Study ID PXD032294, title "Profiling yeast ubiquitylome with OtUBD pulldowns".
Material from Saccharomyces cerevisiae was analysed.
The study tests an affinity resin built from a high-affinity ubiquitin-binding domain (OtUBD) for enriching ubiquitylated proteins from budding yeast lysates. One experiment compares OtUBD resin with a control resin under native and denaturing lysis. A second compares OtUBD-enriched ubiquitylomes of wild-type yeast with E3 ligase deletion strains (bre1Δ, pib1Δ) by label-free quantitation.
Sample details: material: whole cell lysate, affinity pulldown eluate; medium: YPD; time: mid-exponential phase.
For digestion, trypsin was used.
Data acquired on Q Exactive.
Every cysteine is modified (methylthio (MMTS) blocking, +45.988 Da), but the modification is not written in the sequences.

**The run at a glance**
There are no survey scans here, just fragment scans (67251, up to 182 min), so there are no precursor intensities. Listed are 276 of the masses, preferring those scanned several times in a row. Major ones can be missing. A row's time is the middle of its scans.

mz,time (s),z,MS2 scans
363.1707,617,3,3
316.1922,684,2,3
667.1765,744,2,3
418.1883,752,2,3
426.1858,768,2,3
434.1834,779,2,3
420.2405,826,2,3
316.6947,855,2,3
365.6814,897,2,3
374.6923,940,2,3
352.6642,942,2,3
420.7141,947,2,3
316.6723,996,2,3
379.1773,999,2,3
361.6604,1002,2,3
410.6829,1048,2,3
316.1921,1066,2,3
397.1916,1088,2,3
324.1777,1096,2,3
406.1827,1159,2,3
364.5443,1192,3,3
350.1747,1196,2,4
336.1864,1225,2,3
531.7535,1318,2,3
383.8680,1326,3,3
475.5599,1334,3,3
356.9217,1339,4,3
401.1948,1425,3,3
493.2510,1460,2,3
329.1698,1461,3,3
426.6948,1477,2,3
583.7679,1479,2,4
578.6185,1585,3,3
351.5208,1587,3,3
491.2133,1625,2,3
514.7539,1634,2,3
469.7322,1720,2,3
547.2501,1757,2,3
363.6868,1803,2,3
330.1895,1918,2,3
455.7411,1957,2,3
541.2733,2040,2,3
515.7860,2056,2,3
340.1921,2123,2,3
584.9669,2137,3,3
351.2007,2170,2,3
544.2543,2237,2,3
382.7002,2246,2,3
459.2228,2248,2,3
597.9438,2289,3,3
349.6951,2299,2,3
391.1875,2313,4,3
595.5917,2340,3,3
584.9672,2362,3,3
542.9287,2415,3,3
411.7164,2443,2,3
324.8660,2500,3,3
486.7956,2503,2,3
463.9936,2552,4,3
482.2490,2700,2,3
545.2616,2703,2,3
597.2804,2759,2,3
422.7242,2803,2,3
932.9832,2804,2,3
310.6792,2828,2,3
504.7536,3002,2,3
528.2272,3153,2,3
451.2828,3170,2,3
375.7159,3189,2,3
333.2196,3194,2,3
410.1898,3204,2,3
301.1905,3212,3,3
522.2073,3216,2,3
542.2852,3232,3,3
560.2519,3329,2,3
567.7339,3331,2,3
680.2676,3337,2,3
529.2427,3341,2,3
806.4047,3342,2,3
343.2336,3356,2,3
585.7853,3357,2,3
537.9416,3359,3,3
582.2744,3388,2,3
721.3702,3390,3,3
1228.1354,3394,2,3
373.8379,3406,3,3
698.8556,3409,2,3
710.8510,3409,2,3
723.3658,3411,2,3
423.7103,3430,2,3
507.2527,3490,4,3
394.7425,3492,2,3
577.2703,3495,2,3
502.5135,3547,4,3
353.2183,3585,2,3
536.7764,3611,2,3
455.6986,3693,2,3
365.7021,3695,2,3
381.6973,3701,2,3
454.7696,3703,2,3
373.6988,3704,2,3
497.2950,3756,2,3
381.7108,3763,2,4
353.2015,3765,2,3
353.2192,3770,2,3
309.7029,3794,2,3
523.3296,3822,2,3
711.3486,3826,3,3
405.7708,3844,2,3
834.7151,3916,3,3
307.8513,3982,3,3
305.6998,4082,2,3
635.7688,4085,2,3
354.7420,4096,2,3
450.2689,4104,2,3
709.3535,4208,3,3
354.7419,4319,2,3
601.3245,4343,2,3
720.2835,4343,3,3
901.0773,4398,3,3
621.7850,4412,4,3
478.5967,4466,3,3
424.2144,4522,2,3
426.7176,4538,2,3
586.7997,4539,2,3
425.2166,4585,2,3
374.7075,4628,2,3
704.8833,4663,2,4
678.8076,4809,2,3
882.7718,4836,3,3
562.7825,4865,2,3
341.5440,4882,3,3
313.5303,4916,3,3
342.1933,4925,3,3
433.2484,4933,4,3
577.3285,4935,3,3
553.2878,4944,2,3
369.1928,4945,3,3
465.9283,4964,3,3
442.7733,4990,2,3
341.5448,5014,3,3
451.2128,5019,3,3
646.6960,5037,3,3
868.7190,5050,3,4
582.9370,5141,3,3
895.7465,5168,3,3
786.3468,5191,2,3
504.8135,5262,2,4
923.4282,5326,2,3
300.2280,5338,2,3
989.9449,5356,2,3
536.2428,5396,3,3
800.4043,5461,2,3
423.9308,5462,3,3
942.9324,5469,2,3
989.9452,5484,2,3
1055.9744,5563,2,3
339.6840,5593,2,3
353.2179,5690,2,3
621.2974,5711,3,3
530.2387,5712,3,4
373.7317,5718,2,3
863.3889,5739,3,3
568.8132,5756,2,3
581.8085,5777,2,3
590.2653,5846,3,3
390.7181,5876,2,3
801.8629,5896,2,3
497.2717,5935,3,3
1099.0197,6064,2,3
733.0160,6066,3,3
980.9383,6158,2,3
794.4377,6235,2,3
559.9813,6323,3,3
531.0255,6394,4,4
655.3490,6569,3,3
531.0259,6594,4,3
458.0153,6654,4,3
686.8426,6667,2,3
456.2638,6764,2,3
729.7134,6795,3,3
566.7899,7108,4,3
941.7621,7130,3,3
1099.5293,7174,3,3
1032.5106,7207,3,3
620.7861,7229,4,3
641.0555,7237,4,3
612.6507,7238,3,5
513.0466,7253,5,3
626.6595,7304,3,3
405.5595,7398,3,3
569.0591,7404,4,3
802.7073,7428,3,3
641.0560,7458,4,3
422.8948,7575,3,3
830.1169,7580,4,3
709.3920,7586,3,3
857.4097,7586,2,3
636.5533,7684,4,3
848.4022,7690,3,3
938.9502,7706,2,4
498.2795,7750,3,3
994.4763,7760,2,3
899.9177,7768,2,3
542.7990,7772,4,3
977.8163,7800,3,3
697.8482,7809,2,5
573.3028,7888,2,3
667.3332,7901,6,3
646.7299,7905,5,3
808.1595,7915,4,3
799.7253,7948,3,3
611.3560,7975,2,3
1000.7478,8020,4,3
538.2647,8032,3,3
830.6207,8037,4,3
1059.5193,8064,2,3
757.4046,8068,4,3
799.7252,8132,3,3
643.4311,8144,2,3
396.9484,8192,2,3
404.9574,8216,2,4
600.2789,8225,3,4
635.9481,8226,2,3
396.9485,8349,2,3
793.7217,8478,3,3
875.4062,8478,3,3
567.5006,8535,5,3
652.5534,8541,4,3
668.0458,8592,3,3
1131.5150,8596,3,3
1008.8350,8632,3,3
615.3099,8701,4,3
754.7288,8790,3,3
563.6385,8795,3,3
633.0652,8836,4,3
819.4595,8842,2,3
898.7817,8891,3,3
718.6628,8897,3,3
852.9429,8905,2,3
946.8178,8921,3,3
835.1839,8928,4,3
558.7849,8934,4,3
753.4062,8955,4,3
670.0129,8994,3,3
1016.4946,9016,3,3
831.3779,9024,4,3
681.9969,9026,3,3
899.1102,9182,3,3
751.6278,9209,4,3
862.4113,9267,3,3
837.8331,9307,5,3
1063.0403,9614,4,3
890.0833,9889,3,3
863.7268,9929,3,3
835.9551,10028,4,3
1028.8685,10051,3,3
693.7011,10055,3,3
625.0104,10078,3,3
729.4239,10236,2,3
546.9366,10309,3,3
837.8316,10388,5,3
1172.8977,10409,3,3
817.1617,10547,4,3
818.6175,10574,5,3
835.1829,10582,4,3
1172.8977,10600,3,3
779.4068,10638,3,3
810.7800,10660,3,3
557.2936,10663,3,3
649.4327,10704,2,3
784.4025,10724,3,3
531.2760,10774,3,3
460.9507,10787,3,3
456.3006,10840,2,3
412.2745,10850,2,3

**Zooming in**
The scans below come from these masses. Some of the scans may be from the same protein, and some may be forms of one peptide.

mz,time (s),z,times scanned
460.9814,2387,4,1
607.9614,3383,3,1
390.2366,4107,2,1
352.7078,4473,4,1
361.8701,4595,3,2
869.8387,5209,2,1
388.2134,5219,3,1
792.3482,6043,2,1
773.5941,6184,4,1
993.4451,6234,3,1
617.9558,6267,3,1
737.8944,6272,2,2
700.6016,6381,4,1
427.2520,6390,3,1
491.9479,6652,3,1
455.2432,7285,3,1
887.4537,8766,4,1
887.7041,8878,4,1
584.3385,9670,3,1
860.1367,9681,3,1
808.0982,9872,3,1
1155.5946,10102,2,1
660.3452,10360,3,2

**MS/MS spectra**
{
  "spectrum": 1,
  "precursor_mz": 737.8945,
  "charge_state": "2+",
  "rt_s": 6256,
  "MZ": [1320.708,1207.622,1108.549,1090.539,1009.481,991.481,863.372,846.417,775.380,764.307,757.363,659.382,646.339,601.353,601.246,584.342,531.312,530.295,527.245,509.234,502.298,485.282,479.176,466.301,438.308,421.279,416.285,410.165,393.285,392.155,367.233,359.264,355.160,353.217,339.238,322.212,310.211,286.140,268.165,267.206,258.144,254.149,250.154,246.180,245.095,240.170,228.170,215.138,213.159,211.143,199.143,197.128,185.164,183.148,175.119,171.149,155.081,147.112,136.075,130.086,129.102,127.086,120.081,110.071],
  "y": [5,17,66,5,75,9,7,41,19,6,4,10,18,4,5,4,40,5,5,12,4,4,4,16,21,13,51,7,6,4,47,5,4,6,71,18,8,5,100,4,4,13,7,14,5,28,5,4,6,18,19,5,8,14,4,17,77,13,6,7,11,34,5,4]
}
Peptide candidates: none found

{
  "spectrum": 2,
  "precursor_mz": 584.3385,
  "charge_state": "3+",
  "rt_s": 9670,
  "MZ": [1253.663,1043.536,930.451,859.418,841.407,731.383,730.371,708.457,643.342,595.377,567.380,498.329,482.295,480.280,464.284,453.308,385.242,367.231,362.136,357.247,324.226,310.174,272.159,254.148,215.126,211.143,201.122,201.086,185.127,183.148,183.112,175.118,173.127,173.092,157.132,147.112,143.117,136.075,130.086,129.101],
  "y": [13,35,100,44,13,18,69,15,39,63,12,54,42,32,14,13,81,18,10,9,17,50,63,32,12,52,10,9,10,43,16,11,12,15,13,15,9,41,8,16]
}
Peptide candidates:
* ISALIPLIAESYGIYK - very high
Source protein: Protein SLA2 (SLA2, P33338)
Peaks accounted for: 129.10 -> y1-H2O | 130.09 -> y1-NH3 | 136.08 -> immonium Y | 147.11 -> y1 | 157.13 -> internal AL-CO | 173.09 -> internal AE-CO | 173.13 -> a2 | 183.11 -> b2-H2O | 183.15 -> internal IP-CO | 185.13 -> internal AL | 201.09 -> internal AE | 201.12 -> b2 | 211.14 -> internal IP | 254.15 -> b3-H2O | 272.16 -> b3 | 310.17 -> y2 | 324.23 -> internal LIP | 357.25 -> a4 | 367.23 -> b4-H2O | 385.24 -> b4 | 480.28 -> y4 | 498.33 -> b5 | 567.38 -> a6 | 595.38 -> b6 | 643.34 -> y5 | 708.46 -> b7 | 730.37 -> y6 | 841.41 -> y7-H2O | 859.42 -> y7 | 930.45 -> y8 | 1043.54 -> y9 | 1253.66 -> y11

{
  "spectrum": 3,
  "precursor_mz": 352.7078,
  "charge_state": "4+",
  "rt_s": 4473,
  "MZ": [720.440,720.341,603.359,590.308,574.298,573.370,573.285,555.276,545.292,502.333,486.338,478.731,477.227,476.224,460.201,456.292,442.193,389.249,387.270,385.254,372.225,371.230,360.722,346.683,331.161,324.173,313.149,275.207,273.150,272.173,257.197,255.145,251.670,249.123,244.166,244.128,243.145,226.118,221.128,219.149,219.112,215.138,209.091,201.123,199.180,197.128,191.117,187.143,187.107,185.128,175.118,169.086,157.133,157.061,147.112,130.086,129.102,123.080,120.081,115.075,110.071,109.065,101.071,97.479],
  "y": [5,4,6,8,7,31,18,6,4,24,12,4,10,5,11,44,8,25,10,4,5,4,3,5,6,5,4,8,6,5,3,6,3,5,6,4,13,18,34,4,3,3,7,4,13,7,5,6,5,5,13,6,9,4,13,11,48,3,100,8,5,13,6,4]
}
Peptide candidates:
* M[Oxidation]GGILSLFAIITR - low
Source protein: mRNA export factor GLE1 (GLE1, Q12315), if the peptide is right
Peaks accounted for: 120.08 -> immonium F | 175.12 -> y1 | 251.67 -> y4++ | 360.72 -> y6++ | 371.23 -> internal GILS | 372.23 -> y3-NH3 | 389.25 -> y3 | 502.33 -> y4 | 573.37 -> y5 | 720.44 -> y6

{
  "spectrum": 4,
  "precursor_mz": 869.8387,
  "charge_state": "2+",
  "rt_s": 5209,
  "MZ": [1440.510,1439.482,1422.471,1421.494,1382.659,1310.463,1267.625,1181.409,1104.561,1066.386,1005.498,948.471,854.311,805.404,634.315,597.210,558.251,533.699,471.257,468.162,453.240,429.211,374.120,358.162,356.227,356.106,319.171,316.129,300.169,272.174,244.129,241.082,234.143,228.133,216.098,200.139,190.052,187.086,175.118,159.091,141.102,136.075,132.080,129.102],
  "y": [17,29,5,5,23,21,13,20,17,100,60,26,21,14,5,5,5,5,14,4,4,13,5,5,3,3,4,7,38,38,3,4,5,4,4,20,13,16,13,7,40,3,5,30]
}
Peptide candidates:
* LWEEDPDQEECSGR - very high
Source protein: Nucleoporin SEH1 (SEH1, P53011)
Peaks accounted for: 159.09 -> immonium W | 175.12 -> y1 | 272.17 -> a2 | 300.17 -> b2 | 316.13 -> internal WE | 319.17 -> y3 | 356.11 -> internal EED-H2O | 374.12 -> internal EED | 429.21 -> b3 | 468.16 -> y4 | 533.70 -> y9++ | 558.25 -> b4 | 597.21 -> y5 | 854.31 -> y7 | 1066.39 -> y9 | 1181.41 -> y10 | 1310.46 -> y11 | 1421.49 -> y12-H2O | 1422.47 -> y12-NH3 | 1439.48 -> y12

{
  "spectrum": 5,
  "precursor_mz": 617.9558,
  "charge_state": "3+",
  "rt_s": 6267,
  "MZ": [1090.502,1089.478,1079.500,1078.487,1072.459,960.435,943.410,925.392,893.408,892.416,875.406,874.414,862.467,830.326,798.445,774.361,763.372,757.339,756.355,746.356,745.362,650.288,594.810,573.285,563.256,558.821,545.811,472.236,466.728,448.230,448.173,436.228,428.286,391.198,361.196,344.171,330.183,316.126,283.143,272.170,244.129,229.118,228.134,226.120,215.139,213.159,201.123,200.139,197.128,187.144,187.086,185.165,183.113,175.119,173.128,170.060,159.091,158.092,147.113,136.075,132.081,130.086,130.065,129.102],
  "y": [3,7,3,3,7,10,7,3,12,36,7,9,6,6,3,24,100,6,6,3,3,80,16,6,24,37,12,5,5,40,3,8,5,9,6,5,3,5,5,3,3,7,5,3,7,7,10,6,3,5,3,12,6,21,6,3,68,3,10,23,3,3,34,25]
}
Peptide candidates:
* LDKDTSNWELSDSWR - very high
Source protein: Nucleoporin SEH1 (SEH1, P53011)
Peaks accounted for: 158.09 -> y1-NH3 | 159.09 -> immonium W | 175.12 -> y1 | 201.12 -> a2 | 229.12 -> b2 | 244.13 -> internal DK | 316.13 -> internal WE | 344.17 -> y2-NH3 | 361.20 -> y2 | 448.23 -> y3 | 472.24 -> b4 | 563.26 -> y4 | 573.29 -> b5 | 650.29 -> y5 | 745.36 -> y6-H2O | 746.36 -> y6-NH3 | 756.36 -> b7-H2O | 757.34 -> b7-NH3 | 763.37 -> y6 | 774.36 -> b7 | 874.41 -> y7-H2O | 892.42 -> y7 | 943.41 -> b8-NH3 | 960.44 -> b8 | 1072.46 -> b9-NH3 | 1078.49 -> y8 | 1089.48 -> b9

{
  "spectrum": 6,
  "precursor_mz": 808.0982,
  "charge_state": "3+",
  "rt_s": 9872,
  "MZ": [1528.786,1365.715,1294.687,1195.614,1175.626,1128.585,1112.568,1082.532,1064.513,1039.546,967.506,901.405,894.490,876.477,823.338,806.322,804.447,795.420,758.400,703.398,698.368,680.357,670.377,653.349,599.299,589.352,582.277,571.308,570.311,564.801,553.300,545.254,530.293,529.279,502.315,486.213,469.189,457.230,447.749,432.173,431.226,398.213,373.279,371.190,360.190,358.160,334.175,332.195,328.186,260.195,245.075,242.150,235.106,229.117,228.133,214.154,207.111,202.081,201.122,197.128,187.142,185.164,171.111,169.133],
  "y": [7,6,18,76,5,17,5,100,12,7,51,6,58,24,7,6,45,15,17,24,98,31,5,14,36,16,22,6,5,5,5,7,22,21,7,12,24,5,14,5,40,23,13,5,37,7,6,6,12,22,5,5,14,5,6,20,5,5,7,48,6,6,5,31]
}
Peptide candidates:
* QIEDLVPVYAVLDYTNSEIIK - very high
Source protein: Acetolactate synthase small subunit, mitochondrial (ILV6, P25605)
Peaks accounted for: 169.13 -> internal VP-CO | 171.11 -> internal AV | 187.14 -> y3++ | 197.13 -> internal VP | 201.12 -> internal DL-CO | 202.08 -> internal NS | 207.11 -> internal YA-CO | 214.15 -> a2 | 229.12 -> internal DL | 235.11 -> internal YA | 242.15 -> b2 | 245.08 -> internal ED | 260.20 -> y2 | 328.19 -> internal DLV | 334.18 -> internal VYA | 358.16 -> internal IED | 360.19 -> internal PVY | 371.19 -> b3 | 373.28 -> y3 | 431.23 -> internal PVYA | 432.17 -> internal TNSE | 457.23 -> internal EDLV | 469.19 -> b4-NH3 | 486.21 -> b4 | 502.32 -> y4 | 530.29 -> internal PVYAV | 571.31 -> a5 | 582.28 -> b5-NH3 | 589.35 -> y5 | 599.30 -> b5 | 670.38 -> a6 | 680.36 -> b6-H2O | 698.37 -> b6 | 703.40 -> y6 | 795.42 -> b7 | 804.45 -> y7 | 876.48 -> b8-H2O | 894.49 -> b8 | 967.51 -> y8 | 1039.55 -> b9-H2O | 1064.51 -> y9-H2O | 1082.53 -> y9 | 1128.59 -> b10 | 1195.61 -> y10 | 1294.69 -> y11 | 1365.72 -> y12 | 1528.79 -> y13

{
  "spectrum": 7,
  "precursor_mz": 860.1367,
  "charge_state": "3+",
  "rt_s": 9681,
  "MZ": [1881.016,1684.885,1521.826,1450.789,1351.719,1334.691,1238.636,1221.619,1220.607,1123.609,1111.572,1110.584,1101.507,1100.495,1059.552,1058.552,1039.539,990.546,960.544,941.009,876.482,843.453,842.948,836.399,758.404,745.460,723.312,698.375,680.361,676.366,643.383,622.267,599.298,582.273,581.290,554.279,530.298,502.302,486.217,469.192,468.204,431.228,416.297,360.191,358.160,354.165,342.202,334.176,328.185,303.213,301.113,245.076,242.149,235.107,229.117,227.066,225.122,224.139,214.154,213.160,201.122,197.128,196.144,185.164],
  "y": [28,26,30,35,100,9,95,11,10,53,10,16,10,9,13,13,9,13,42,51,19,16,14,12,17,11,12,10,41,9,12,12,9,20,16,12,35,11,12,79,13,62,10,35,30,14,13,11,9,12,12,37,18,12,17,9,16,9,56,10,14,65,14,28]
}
Compared with scan 6, this peptide measures about 156.12 Da heavier. Recurring here: that scan's b2, b4, b5 and b6. Moved by the same mass: scan 6's y5 to 745.46 (y6 here), y7 to 960.54 (y8 here), y8 to 1123.61 (y9 here), y9 to 1238.64 (y10 here), y10 to 1351.72 (y11 here).
Peptide candidates:
* QIEDLVPVYAVLDYTNSEIIKR - high
Source protein: Acetolactate synthase small subunit, mitochondrial (ILV6, P25605)
Peaks accounted for: 185.16 -> internal LV-CO | 197.13 -> internal VP | 201.12 -> internal DL-CO | 213.16 -> internal LV | 214.15 -> a2 | 224.14 -> b2-H2O | 225.12 -> b2-NH3 | 227.07 -> internal ED-H2O | 229.12 -> internal DL | 235.11 -> internal YA | 242.15 -> b2 | 245.08 -> internal ED | 303.21 -> y2 | 328.19 -> internal DLV | 334.18 -> internal VYA | 354.17 -> b3-NH3 | 358.16 -> internal IED | 360.19 -> internal PVY | 416.30 -> y3 | 431.23 -> internal PVYA | 468.20 -> b4-H2O | 469.19 -> b4-NH3 | 486.22 -> b4 | 530.30 -> internal PVYAV | 581.29 -> b5-H2O | 582.27 -> b5-NH3 | 599.30 -> b5 | 643.38 -> internal PVYAVL | 676.37 -> y11++ | 680.36 -> b6-H2O | 698.38 -> b6 | 745.46 -> y6 | 842.95 -> y14++ | 843.45 -> y14++ iso1 | 876.48 -> b8-H2O | 941.01 -> y16++ | 960.54 -> y8 | 990.55 -> y17++ | 1039.54 -> b9-H2O | 1110.58 -> b10-H2O | 1111.57 -> b10-NH3 | 1123.61 -> y9 | 1221.62 -> y10-NH3 | 1238.64 -> y10 | 1334.69 -> y11-NH3 | 1351.72 -> y11 | 1450.79 -> y12 | 1521.83 -> y13 | 1684.89 -> y14 | 1881.02 -> y16

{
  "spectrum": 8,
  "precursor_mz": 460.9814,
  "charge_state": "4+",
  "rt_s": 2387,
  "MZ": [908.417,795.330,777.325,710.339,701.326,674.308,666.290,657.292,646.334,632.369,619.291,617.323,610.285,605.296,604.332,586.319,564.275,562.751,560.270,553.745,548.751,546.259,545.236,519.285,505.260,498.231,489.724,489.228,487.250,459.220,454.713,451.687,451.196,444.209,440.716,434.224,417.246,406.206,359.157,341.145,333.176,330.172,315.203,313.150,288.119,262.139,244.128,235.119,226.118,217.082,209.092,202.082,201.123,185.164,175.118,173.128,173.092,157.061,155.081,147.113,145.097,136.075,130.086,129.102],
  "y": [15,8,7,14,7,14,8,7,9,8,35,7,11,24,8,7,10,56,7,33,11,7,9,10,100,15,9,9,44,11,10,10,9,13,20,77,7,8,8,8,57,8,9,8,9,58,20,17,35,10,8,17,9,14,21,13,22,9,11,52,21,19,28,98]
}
Peptide candidates:
* SNKETNPHSELVATADK - very high
Source protein: Protein SLA2 (SLA2, P33338)
Peaks accounted for: 129.10 -> y1-H2O | 130.09 -> y1-NH3 | 145.10 -> internal AT-CO | 147.11 -> y1 | 155.08 -> internal AT-H2O | 173.09 -> internal AT | 202.08 -> b2 | 217.08 -> internal SE | 235.12 -> internal PH | 244.13 -> y2-H2O | 262.14 -> y2 | 288.12 -> internal TAD | 313.15 -> b3-NH3 | 333.18 -> y3 | 359.16 -> internal ATAD | 434.22 -> y4 | 451.20 -> internal PHSE | 454.71 -> b8++ | 459.22 -> b4 | 487.25 -> y5-H2O | 489.23 -> b9-H2O++ | 498.23 -> b9++ | 505.26 -> y5 | 553.75 -> b10-H2O++ | 560.27 -> b5 | 562.75 -> b10++ | 564.28 -> internal PHSEL | 586.32 -> y6-H2O | 604.33 -> y6 | 610.29 -> b11-H2O++ | 619.29 -> b11++ | 674.31 -> b6 | 908.42 -> b8

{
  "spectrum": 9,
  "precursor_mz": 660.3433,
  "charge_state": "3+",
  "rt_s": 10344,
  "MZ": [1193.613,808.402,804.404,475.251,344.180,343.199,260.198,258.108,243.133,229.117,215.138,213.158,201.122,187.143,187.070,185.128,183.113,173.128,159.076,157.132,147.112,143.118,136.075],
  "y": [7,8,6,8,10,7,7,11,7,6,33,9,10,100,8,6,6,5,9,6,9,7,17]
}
Peptide candidates: not identified

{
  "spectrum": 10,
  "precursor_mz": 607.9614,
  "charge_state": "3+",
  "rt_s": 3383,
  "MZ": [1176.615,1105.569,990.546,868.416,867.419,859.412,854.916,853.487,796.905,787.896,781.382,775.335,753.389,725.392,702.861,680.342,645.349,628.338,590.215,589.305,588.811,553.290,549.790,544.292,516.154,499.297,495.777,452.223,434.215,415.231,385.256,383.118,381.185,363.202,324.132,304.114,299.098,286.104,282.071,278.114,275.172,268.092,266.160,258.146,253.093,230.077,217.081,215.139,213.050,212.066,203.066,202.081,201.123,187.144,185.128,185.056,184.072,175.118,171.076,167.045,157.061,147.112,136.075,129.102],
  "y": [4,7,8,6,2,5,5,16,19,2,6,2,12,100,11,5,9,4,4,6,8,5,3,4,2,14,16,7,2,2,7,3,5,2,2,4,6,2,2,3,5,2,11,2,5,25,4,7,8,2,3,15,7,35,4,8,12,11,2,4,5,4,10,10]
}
Peptide candidates:
* NDSTDLADHKPENPIR - very high
Source protein: Uridine permease (FUI1, P38196)
Peaks accounted for: 175.12 -> y1 | 185.06 -> internal DS-H2O | 185.13 -> internal LA | 202.08 -> a2 | 203.07 -> internal DS | 212.07 -> b2-H2O | 213.05 -> b2-NH3 | 217.08 -> internal TD | 230.08 -> b2 | 253.09 -> internal DH | 266.16 -> internal HK | 286.10 -> internal DST-H2O | 299.10 -> b3-H2O | 304.11 -> internal DST | 324.13 -> internal ADH | 363.20 -> y6++ | 381.19 -> internal DHK | 385.26 -> y3 | 452.22 -> internal ADHK | 495.78 -> y8++ | 499.30 -> y4 | 516.15 -> b5-NH3 | 544.29 -> y9-H2O++ | 553.29 -> y9++ | 588.81 -> y10++ | 628.34 -> y5 | 645.35 -> y11++ | 702.86 -> y12++ | 725.39 -> y6 | 753.39 -> y13++ | 787.90 -> y14-H2O++ | 796.91 -> y14++ | 853.49 -> y7 | 990.55 -> y8 | 1105.57 -> y9 | 1176.62 -> y10

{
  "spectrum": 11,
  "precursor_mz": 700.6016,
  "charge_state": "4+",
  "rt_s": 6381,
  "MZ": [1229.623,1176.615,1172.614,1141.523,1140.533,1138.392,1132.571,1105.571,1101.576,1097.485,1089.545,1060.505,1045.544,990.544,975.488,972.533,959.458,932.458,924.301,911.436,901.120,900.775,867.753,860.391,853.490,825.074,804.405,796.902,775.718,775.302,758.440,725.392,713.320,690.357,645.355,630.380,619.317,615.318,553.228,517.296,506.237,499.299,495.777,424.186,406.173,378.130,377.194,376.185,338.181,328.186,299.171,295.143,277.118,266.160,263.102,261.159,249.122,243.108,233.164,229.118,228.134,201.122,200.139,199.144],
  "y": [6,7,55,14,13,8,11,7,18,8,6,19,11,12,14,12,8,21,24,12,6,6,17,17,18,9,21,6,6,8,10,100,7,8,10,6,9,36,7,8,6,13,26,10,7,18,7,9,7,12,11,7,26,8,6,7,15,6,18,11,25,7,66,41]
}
Against scan 10, this peptide measures about 977.51 Da heavier. Shared peaks include scan 10's y6, y7, y8, y8++, y9, y10, y11++ and y14++.
Peptide candidates:
* VVEFFEVKNDSTDLADHKPENPIR - very high
Source protein: Uridine permease (FUI1, P38196)
Peaks accounted for: 199.14 -> b2 | 328.19 -> b3 | 376.19 -> internal VEF | 406.17 -> internal EFF-H2O | 424.19 -> internal EFF | 495.78 -> y8++ | 499.30 -> y4 | 553.23 -> internal EFFE | 645.36 -> y11++ | 725.39 -> y6 | 775.72 -> y20+++ | 796.90 -> y14++ | 853.49 -> y7 | 867.75 -> y22+++ | 900.78 -> y23+++ | 911.44 -> y16++ | 972.53 -> y8-H2O | 975.49 -> y17++ | 990.54 -> y8 | 1089.55 -> y19++ | 1105.57 -> y9 | 1176.62 -> y10
Likely interfering peptide: NIAEDVQLEIQK, charge 2, m/z 700.37; its peaks: 228.13 -> b2 | 299.17 -> b3 | 517.30 -> y4 | 630.38 -> y5 | 758.44 -> y6 | 1101.58 -> y9 | 1172.61 -> y10

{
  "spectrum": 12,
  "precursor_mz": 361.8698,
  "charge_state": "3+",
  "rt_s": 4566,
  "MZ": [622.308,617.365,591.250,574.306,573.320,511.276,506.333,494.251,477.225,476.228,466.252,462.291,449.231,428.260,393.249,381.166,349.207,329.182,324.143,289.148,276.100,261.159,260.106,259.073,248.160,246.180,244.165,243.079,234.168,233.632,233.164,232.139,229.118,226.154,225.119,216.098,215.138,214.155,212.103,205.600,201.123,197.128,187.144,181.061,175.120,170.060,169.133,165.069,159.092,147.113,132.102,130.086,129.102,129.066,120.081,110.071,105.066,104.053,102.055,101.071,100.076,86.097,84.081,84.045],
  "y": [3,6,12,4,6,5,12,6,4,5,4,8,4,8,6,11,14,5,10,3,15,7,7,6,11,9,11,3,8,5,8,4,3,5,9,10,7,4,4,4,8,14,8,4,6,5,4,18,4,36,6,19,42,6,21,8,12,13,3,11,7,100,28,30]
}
Peptide candidates:
* WHGLQLTTK - very high
Source protein: BolA-like protein 3 (BOL3, P39724)
Peaks accounted for: 84.05 -> immonium Q-NH3 | 84.08 -> immonium K-NH3 | 86.10 -> immonium L/I | 101.07 -> immonium Q | 110.07 -> immonium H | 129.10 -> y1-H2O | 130.09 -> y1-NH3 | 147.11 -> y1 | 159.09 -> immonium W | 248.16 -> y2 | 324.14 -> b2 | 349.21 -> y3 | 381.17 -> b3 | 462.29 -> y4 | 466.25 -> a4 | 494.25 -> b4 | 573.32 -> y5-NH3 | 622.31 -> b5

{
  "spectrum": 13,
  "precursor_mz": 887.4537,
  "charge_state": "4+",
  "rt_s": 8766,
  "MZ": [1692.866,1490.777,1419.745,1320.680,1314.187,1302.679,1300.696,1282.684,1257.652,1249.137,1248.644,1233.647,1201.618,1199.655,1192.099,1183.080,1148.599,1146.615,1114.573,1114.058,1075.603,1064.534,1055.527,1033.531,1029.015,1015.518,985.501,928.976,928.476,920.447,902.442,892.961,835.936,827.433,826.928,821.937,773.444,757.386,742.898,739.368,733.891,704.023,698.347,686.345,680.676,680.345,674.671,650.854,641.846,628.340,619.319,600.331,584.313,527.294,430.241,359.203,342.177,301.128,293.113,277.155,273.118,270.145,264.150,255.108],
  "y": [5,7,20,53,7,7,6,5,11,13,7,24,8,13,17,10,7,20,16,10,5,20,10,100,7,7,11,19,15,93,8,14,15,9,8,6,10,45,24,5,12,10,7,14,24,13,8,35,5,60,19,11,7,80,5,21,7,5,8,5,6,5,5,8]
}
Peptide candidates:
* HATRPPLPTLDTPSWNANSAVSSIIYETPAPSR - very high
Source protein: Acetolactate synthase small subunit, mitochondrial (ILV6, P25605)
Peaks accounted for: 255.11 -> internal ANS-H2O | 264.15 -> y5++ | 270.15 -> internal TPA | 273.12 -> internal ANS | 277.16 -> internal IY | 293.11 -> internal YE | 301.13 -> internal WN | 342.18 -> y3-NH3 | 359.20 -> y3 | 430.24 -> y4 | 527.29 -> y5 | 600.33 -> b11++ | 619.32 -> b17+++ | 628.34 -> y6 | 641.85 -> b12-H2O++ | 650.85 -> b12++ | 686.35 -> b19+++ | 733.89 -> b14-H2O++ | 739.37 -> y7-H2O | 742.90 -> b14++ | 757.39 -> y7 | 773.44 -> b7 | 826.93 -> b15-H2O++ | 827.43 -> b15-H2O++ iso1 | 835.94 -> b15++ | 892.96 -> b16++ | 902.44 -> y8-H2O | 920.45 -> y8 | 928.48 -> b17++ | 928.98 -> b17++ iso1 | 985.50 -> b18++ | 1015.52 -> y9-H2O | 1029.02 -> b19++ | 1033.53 -> y9 | 1055.53 -> b20-H2O++ | 1064.53 -> b20++ | 1114.06 -> b21++ | 1146.62 -> y10 | 1192.10 -> b23-H2O++ | 1199.66 -> b11 | 1233.65 -> y11 | 1248.64 -> b24-H2O++ | 1249.14 -> b24-NH3++ | 1257.65 -> b24++ | 1282.68 -> b12-H2O | 1300.70 -> b12 | 1302.68 -> y12-H2O | 1314.19 -> b25++ | 1320.68 -> y12 | 1419.75 -> y13 | 1490.78 -> y14

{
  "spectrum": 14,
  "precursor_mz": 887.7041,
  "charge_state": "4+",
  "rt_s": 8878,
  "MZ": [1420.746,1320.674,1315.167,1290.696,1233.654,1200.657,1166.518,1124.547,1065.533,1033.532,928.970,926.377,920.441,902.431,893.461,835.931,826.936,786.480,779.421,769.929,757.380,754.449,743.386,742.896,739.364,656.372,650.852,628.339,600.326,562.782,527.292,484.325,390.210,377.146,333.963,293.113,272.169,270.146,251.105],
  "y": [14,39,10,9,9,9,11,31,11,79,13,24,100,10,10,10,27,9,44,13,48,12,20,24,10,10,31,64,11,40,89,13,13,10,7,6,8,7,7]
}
Compared with scan 13, this peptide measures about 1.00 Da heavier. Recurring here: scan 13's b15++, y5, y6, y7, y8, y9, y11 and y12. Moved by the same mass, divided by the ion's charge: that scan's b16++ to 893.46, b17++ to 928.97.
Peptide candidates:
* HATRPPLPTLDTPSWN[Deamidated]ANSAVSSIIYETPAPSR - moderate
* HATRPPLPTLDTPSWNANSAVSSIIYETPAPSR selected as M+1 - very low
* HATRPPLPTLDTPSWNAN[Deamidated]SAVSSIIYETPAPSR - very low
Source protein: Acetolactate synthase small subunit, mitochondrial (ILV6, P25605)
Fragments explained for the leading candidate: 270.15 -> internal TPA | 293.11 -> internal YE | 527.29 -> y5 | 600.33 -> b11++ | 628.34 -> y6 | 650.85 -> b12++ | 739.36 -> y7-H2O | 742.90 -> b14++ | 743.39 -> b21+++ | 757.38 -> y7 | 826.94 -> b15-H2O++ | 835.93 -> b15++ | 893.46 -> b16++ | 902.43 -> y8-H2O | 920.44 -> y8 | 928.97 -> b17++ | 1033.53 -> y9 | 1124.55 -> y21++ | 1233.65 -> y11 | 1320.67 -> y12

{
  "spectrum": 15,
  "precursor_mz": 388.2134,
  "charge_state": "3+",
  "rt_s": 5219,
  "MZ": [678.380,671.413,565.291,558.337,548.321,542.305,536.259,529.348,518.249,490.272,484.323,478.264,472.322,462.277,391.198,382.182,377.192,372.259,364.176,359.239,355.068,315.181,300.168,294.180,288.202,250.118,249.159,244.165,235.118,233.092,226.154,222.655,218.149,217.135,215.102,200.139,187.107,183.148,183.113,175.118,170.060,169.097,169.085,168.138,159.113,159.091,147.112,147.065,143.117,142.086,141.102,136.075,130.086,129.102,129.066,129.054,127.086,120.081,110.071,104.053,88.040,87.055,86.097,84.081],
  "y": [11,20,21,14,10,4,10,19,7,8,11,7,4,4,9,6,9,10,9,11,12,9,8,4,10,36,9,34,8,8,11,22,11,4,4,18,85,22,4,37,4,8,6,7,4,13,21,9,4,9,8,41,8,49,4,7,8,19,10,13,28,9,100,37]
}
Peptide candidates:
* DVNYLWKPK - very high
Source protein: Polynucleotide 5'-hydroxyl-kinase GRC3 (GRC3, Q07845)
Peaks accounted for: 84.08 -> immonium K-NH3 | 86.10 -> immonium L/I | 87.06 -> immonium N | 88.04 -> a1 | 129.10 -> y1-H2O | 130.09 -> y1-NH3 | 136.08 -> immonium Y | 147.11 -> y1 | 159.09 -> immonium W | 187.11 -> a2 | 215.10 -> b2 | 226.15 -> y2-H2O | 244.17 -> y2 | 372.26 -> y3 | 391.20 -> internal NYL | 558.34 -> y4

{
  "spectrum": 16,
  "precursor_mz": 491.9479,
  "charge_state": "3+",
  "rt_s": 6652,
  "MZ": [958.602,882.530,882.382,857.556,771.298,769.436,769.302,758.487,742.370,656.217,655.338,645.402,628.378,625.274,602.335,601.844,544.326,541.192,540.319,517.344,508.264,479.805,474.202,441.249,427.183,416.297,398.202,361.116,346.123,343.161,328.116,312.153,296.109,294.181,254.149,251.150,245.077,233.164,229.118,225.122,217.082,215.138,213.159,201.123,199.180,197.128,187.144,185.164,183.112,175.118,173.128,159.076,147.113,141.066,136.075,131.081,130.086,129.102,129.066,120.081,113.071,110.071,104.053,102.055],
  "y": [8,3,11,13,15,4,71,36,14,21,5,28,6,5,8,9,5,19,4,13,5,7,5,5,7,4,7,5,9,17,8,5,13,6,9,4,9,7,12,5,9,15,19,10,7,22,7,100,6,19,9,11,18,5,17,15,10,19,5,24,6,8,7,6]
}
Peptide candidates:
* GTLDETVLQTLKR - very high
Source protein: Protein YIP4 (YIP4, P53093)
Peaks accounted for: 102.06 -> immonium E | 131.08 -> a2 | 141.07 -> b2-H2O | 159.08 -> b2 | 175.12 -> y1 | 254.15 -> b3-H2O | 328.12 -> internal DET-H2O | 346.12 -> internal DET | 416.30 -> y3 | 479.81 -> y8++ | 517.34 -> y4 | 544.33 -> y9++ | 601.84 -> y10++ | 628.38 -> y5-NH3 | 645.40 -> y5 | 758.49 -> y6 | 857.56 -> y7 | 958.60 -> y8

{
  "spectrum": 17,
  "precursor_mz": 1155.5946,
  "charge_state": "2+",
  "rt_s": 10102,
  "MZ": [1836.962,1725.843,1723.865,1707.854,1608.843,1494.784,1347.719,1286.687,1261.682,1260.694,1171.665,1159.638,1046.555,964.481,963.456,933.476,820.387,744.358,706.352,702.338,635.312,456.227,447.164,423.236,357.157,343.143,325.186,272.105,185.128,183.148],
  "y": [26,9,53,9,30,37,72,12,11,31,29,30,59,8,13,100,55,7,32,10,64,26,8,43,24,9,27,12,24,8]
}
Peptide candidates:
* AIMSALDNFSTLILNAPDFTR - very high
Source protein: Uridine permease (FUI1, P38196)
Peaks accounted for: 185.13 -> b2 | 423.24 -> y3 | 456.23 -> b5-H2O | 635.31 -> y5 | 702.34 -> b7 | 706.35 -> y6 | 820.39 -> y7 | 933.48 -> y8 | 963.46 -> b9 | 1046.56 -> y9 | 1159.64 -> y10 | 1260.69 -> y11 | 1347.72 -> y12 | 1494.78 -> y13 | 1608.84 -> y14 | 1723.87 -> y15 | 1836.96 -> y16

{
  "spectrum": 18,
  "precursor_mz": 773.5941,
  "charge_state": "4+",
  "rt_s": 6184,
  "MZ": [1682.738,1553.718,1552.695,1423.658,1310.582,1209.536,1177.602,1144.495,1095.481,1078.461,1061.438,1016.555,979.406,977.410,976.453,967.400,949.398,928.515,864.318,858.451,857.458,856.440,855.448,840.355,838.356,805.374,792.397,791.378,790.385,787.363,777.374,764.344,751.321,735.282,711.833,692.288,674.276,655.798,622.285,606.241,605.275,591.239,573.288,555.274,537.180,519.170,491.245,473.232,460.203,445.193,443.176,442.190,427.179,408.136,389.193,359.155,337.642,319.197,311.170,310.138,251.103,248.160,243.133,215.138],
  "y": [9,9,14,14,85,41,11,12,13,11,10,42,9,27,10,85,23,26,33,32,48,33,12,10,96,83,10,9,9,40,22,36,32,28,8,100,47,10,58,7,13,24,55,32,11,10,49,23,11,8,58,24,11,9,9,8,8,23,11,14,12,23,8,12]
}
Peptide candidates:
* TMKDDTIPTEDYEEITK[Glutaryl]ESEMGDATK - high
Source protein: Uridine permease (FUI1, P38196)
Peaks accounted for: 215.14 -> internal TI | 243.13 -> internal EI | 248.16 -> y2 | 319.20 -> y3 | 337.64 -> b6-H2O++ | 359.16 -> internal KDD | 408.14 -> internal EDY | 443.18 -> internal PTED | 445.19 -> internal DDTI | 460.20 -> internal KDDT | 473.23 -> y5-H2O | 491.25 -> y5 | 537.18 -> internal EDYE | 591.24 -> b5 | 605.28 -> y10++ | 606.24 -> internal PTEDY | 622.29 -> y6 | 655.80 -> y11++ | 674.28 -> b6-H2O | 692.29 -> b6 | 735.28 -> internal PTEDYE | 751.32 -> y7 | 777.37 -> a7 | 787.36 -> b7-H2O | 805.37 -> b7 | 838.36 -> y8 | 949.40 -> y9-H2O | 967.40 -> y9 | 1095.48 -> y18++ | 1209.54 -> y10 | 1310.58 -> y11 | 1423.66 -> y12 | 1552.70 -> y13

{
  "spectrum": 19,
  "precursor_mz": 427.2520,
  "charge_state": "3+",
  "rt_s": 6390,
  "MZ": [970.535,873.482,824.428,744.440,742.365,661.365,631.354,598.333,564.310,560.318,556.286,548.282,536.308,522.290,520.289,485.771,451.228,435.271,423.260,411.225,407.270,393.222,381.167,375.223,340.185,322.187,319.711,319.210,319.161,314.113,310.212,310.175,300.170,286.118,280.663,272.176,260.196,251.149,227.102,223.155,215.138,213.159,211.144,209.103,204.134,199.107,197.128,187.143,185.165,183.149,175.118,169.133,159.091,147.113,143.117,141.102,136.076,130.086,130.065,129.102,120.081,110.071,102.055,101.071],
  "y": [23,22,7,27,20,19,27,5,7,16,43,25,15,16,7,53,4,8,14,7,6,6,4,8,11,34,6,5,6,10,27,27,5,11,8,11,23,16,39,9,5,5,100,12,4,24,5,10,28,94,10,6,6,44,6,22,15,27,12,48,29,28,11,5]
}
Peptide candidates:
* PLVPEIAHIYK - very high
Source protein: Ubiquitin-conjugating enzyme E2 4 (UBC4, P15731)
Peaks accounted for: 102.06 -> immonium E | 110.07 -> immonium H | 129.10 -> y1-H2O | 130.09 -> y1-NH3 | 136.08 -> immonium Y | 147.11 -> y1 | 169.13 -> internal VP-CO | 183.15 -> a2 | 185.17 -> internal LV-CO | 197.13 -> internal VP | 199.11 -> internal PE-CO | 209.10 -> internal AH | 211.14 -> b2 | 213.16 -> internal LV | 223.16 -> internal HI-CO | 227.10 -> internal PE | 251.15 -> internal HI | 280.66 -> y4++ | 310.18 -> y2 | 310.21 -> b3 | 322.19 -> internal IAH | 340.19 -> internal PEI | 411.23 -> internal PEIA | 423.26 -> y3 | 435.27 -> internal IAHI | 451.23 -> internal EIAH | 485.77 -> y8++ | 536.31 -> b5 | 548.28 -> internal PEIAH | 560.32 -> y4 | 631.35 -> y5 | 661.37 -> internal PEIAHI | 744.44 -> y6 | 873.48 -> y7 | 970.54 -> y8

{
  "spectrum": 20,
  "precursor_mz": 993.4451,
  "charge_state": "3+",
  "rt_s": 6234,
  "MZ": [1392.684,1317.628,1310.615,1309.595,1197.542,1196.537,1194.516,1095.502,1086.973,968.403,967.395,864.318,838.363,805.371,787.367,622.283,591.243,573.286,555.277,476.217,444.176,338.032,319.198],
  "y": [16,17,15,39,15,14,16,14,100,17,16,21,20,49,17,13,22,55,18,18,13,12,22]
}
Peptide candidates:
* TMKDDTIPTEDYEEITKESEMGDATK selected as M+1 - high
Source protein: Uridine permease (FUI1, P38196)
Peaks accounted for: 319.20 -> y3 | 476.22 -> b4 | 591.24 -> b5 | 622.28 -> y6 | 787.37 -> b7-H2O | 805.37 -> b7 | 838.36 -> y8 | 967.40 -> y9 | 968.40 -> y9 iso1 | 1086.97 -> y19++ | 1095.50 -> y10 | 1196.54 -> y11 | 1197.54 -> y11 iso1

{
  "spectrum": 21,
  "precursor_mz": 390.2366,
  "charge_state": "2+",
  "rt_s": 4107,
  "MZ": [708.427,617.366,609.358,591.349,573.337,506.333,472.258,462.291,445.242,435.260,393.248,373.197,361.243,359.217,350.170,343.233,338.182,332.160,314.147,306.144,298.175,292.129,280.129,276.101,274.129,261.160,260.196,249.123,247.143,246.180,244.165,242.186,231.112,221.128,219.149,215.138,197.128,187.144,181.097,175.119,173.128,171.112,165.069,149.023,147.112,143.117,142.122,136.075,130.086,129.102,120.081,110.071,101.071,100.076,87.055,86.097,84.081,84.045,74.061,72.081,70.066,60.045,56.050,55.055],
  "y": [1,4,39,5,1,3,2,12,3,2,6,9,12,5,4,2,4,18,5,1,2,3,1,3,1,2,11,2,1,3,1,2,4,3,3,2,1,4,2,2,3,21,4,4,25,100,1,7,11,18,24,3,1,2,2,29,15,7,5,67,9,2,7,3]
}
Peptide candidates:
* AVFTTLK - very high
Source protein: Protein SLA2 (SLA2, P33338)
Peaks accounted for: 72.08 -> immonium V | 74.06 -> immonium T | 84.08 -> immonium K-NH3 | 86.10 -> immonium L/I | 120.08 -> immonium F | 129.10 -> y1-H2O | 130.09 -> y1-NH3 | 143.12 -> a2 | 147.11 -> y1 | 171.11 -> b2 | 187.14 -> internal TL-CO | 197.13 -> internal TL-H2O | 215.14 -> internal TL | 219.15 -> internal VF-CO | 221.13 -> internal FT-CO | 231.11 -> internal FT-H2O | 242.19 -> y2-H2O | 247.14 -> internal VF | 249.12 -> internal FT | 260.20 -> y2 | 332.16 -> internal FTT-H2O | 343.23 -> y3-H2O | 350.17 -> internal FTT | 361.24 -> y3 | 462.29 -> y4 | 591.35 -> y5-H2O | 609.36 -> y5 | 708.43 -> y6

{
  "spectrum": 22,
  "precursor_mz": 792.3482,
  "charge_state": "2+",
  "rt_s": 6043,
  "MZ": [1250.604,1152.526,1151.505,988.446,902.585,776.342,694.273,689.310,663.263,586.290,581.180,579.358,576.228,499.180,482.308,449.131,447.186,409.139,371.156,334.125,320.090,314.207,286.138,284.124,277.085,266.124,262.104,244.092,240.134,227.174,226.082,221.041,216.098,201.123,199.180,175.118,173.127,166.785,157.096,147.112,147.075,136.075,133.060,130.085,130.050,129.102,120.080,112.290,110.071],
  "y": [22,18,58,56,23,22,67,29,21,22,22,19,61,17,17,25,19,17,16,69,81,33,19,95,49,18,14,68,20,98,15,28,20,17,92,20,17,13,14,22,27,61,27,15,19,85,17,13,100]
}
Peptide candidates:
* ACIVYTWDHQSSK - high
Source protein: Protein SLA2 (SLA2, P33338)
Peaks accounted for: 110.07 -> immonium H | 129.10 -> y1-H2O | 130.09 -> y1-NH3 | 136.08 -> immonium Y | 147.11 -> y1 | 221.04 -> b2 | 334.13 -> b3 | 586.29 -> y5 | 988.45 -> y8 | 1151.51 -> y9

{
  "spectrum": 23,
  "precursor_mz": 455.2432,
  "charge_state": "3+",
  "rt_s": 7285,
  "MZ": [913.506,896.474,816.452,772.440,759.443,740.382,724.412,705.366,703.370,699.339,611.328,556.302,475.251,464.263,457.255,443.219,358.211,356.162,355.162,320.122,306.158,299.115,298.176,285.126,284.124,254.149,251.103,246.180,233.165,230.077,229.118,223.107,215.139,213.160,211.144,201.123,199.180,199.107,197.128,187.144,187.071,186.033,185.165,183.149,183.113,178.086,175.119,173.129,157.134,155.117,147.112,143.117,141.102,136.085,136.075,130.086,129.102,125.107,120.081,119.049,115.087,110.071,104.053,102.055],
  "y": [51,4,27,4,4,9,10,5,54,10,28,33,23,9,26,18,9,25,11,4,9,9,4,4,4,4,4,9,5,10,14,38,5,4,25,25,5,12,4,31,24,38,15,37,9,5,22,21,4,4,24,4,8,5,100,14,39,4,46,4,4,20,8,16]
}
Peptide candidates:
* LSSYPLFLHMR - very high
Source protein: Deoxyribonuclease Tat-D (YBL055C, P34220)
Peaks accounted for: 104.05 -> immonium M | 110.07 -> immonium H | 120.08 -> immonium F | 136.08 -> immonium Y | 173.13 -> a2 | 175.12 -> y1 | 183.11 -> b2-H2O | 183.15 -> internal PL-CO | 201.12 -> b2 | 211.14 -> internal PL | 223.11 -> internal SY-CO | 251.10 -> internal SY | 306.16 -> y2 | 358.21 -> internal PLF | 443.22 -> y3 | 457.26 -> y7++ | 556.30 -> y4 | 703.37 -> y5 | 816.45 -> y6 | 896.47 -> y7-NH3 | 913.51 -> y7

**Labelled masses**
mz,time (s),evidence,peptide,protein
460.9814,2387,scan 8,SNKETNPHSELVATADK,SLA2
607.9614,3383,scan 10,NDSTDLADHKPENPIR,FUI1
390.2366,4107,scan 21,AVFTTLK,SLA2
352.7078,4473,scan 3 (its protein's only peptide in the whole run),M[Oxidation]GGILSLFAIITR (uncertain),"GLE1, if the peptide is right (rests on one peptide)"
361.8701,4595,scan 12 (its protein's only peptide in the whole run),WHGLQLTTK,BOL3 (rests on one peptide)
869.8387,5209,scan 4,LWEEDPDQEECSGR,SEH1
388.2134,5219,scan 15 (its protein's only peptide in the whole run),DVNYLWKPK,GRC3 (rests on one peptide)
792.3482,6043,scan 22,ACIVYTWDHQSSK,SLA2
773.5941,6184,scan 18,TMKDDTIPTEDYEEITK[Glutaryl]ESEMGDATK,FUI1
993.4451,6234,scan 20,TMKDDTIPTEDYEEITKESEMGDATK selected as M+1,FUI1
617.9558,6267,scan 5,LDKDTSNWELSDSWR,SEH1
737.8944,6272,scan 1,unassigned,-
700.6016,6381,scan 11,VVEFFEVKNDSTDLADHKPENPIR,FUI1
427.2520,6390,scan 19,PLVPEIAHIYK,UBC4
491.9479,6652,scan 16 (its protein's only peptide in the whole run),GTLDETVLQTLKR,YIP4 (rests on one peptide)
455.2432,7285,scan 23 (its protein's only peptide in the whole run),LSSYPLFLHMR,YBL055C (rests on one peptide)
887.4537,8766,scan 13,HATRPPLPTLDTPSWNANSAVSSIIYETPAPSR,ILV6
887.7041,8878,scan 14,HATRPPLPTLDTPSWN[Deamidated]ANSAVSSIIYETPAPSR (modification uncertain),ILV6
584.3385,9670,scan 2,ISALIPLIAESYGIYK,SLA2
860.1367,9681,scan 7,QIEDLVPVYAVLDYTNSEIIKR,ILV6
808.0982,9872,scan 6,QIEDLVPVYAVLDYTNSEIIK,ILV6
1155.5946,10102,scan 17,AIMSALDNFSTLILNAPDFTR,FUI1
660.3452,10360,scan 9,unassigned,-

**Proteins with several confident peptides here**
- Scans 2, 8, 21 and 22: 4 peptides of Protein SLA2 (SLA2, P33338). These scans cover residues 30-49, 184-199 and 740-756 of its 968 residues.
- Scans 4 and 5: 2 peptides of Nucleoporin SEH1 (SEH1, P53011). These scans cover residues 38-52 and 83-96 of its 349 residues.
- Scans 6, 7, 13 and 14: 3 peptides of Acetolactate synthase small subunit, mitochondrial (ILV6, P25605). These scans cover residues 40-72 and 138-159 of its 309 residues.
- Scans 10, 11, 17, 18 and 20: 4 peptides of Uridine permease (FUI1, P38196). These scans cover residues 14-39, 75-98 and 335-355 of its 639 residues.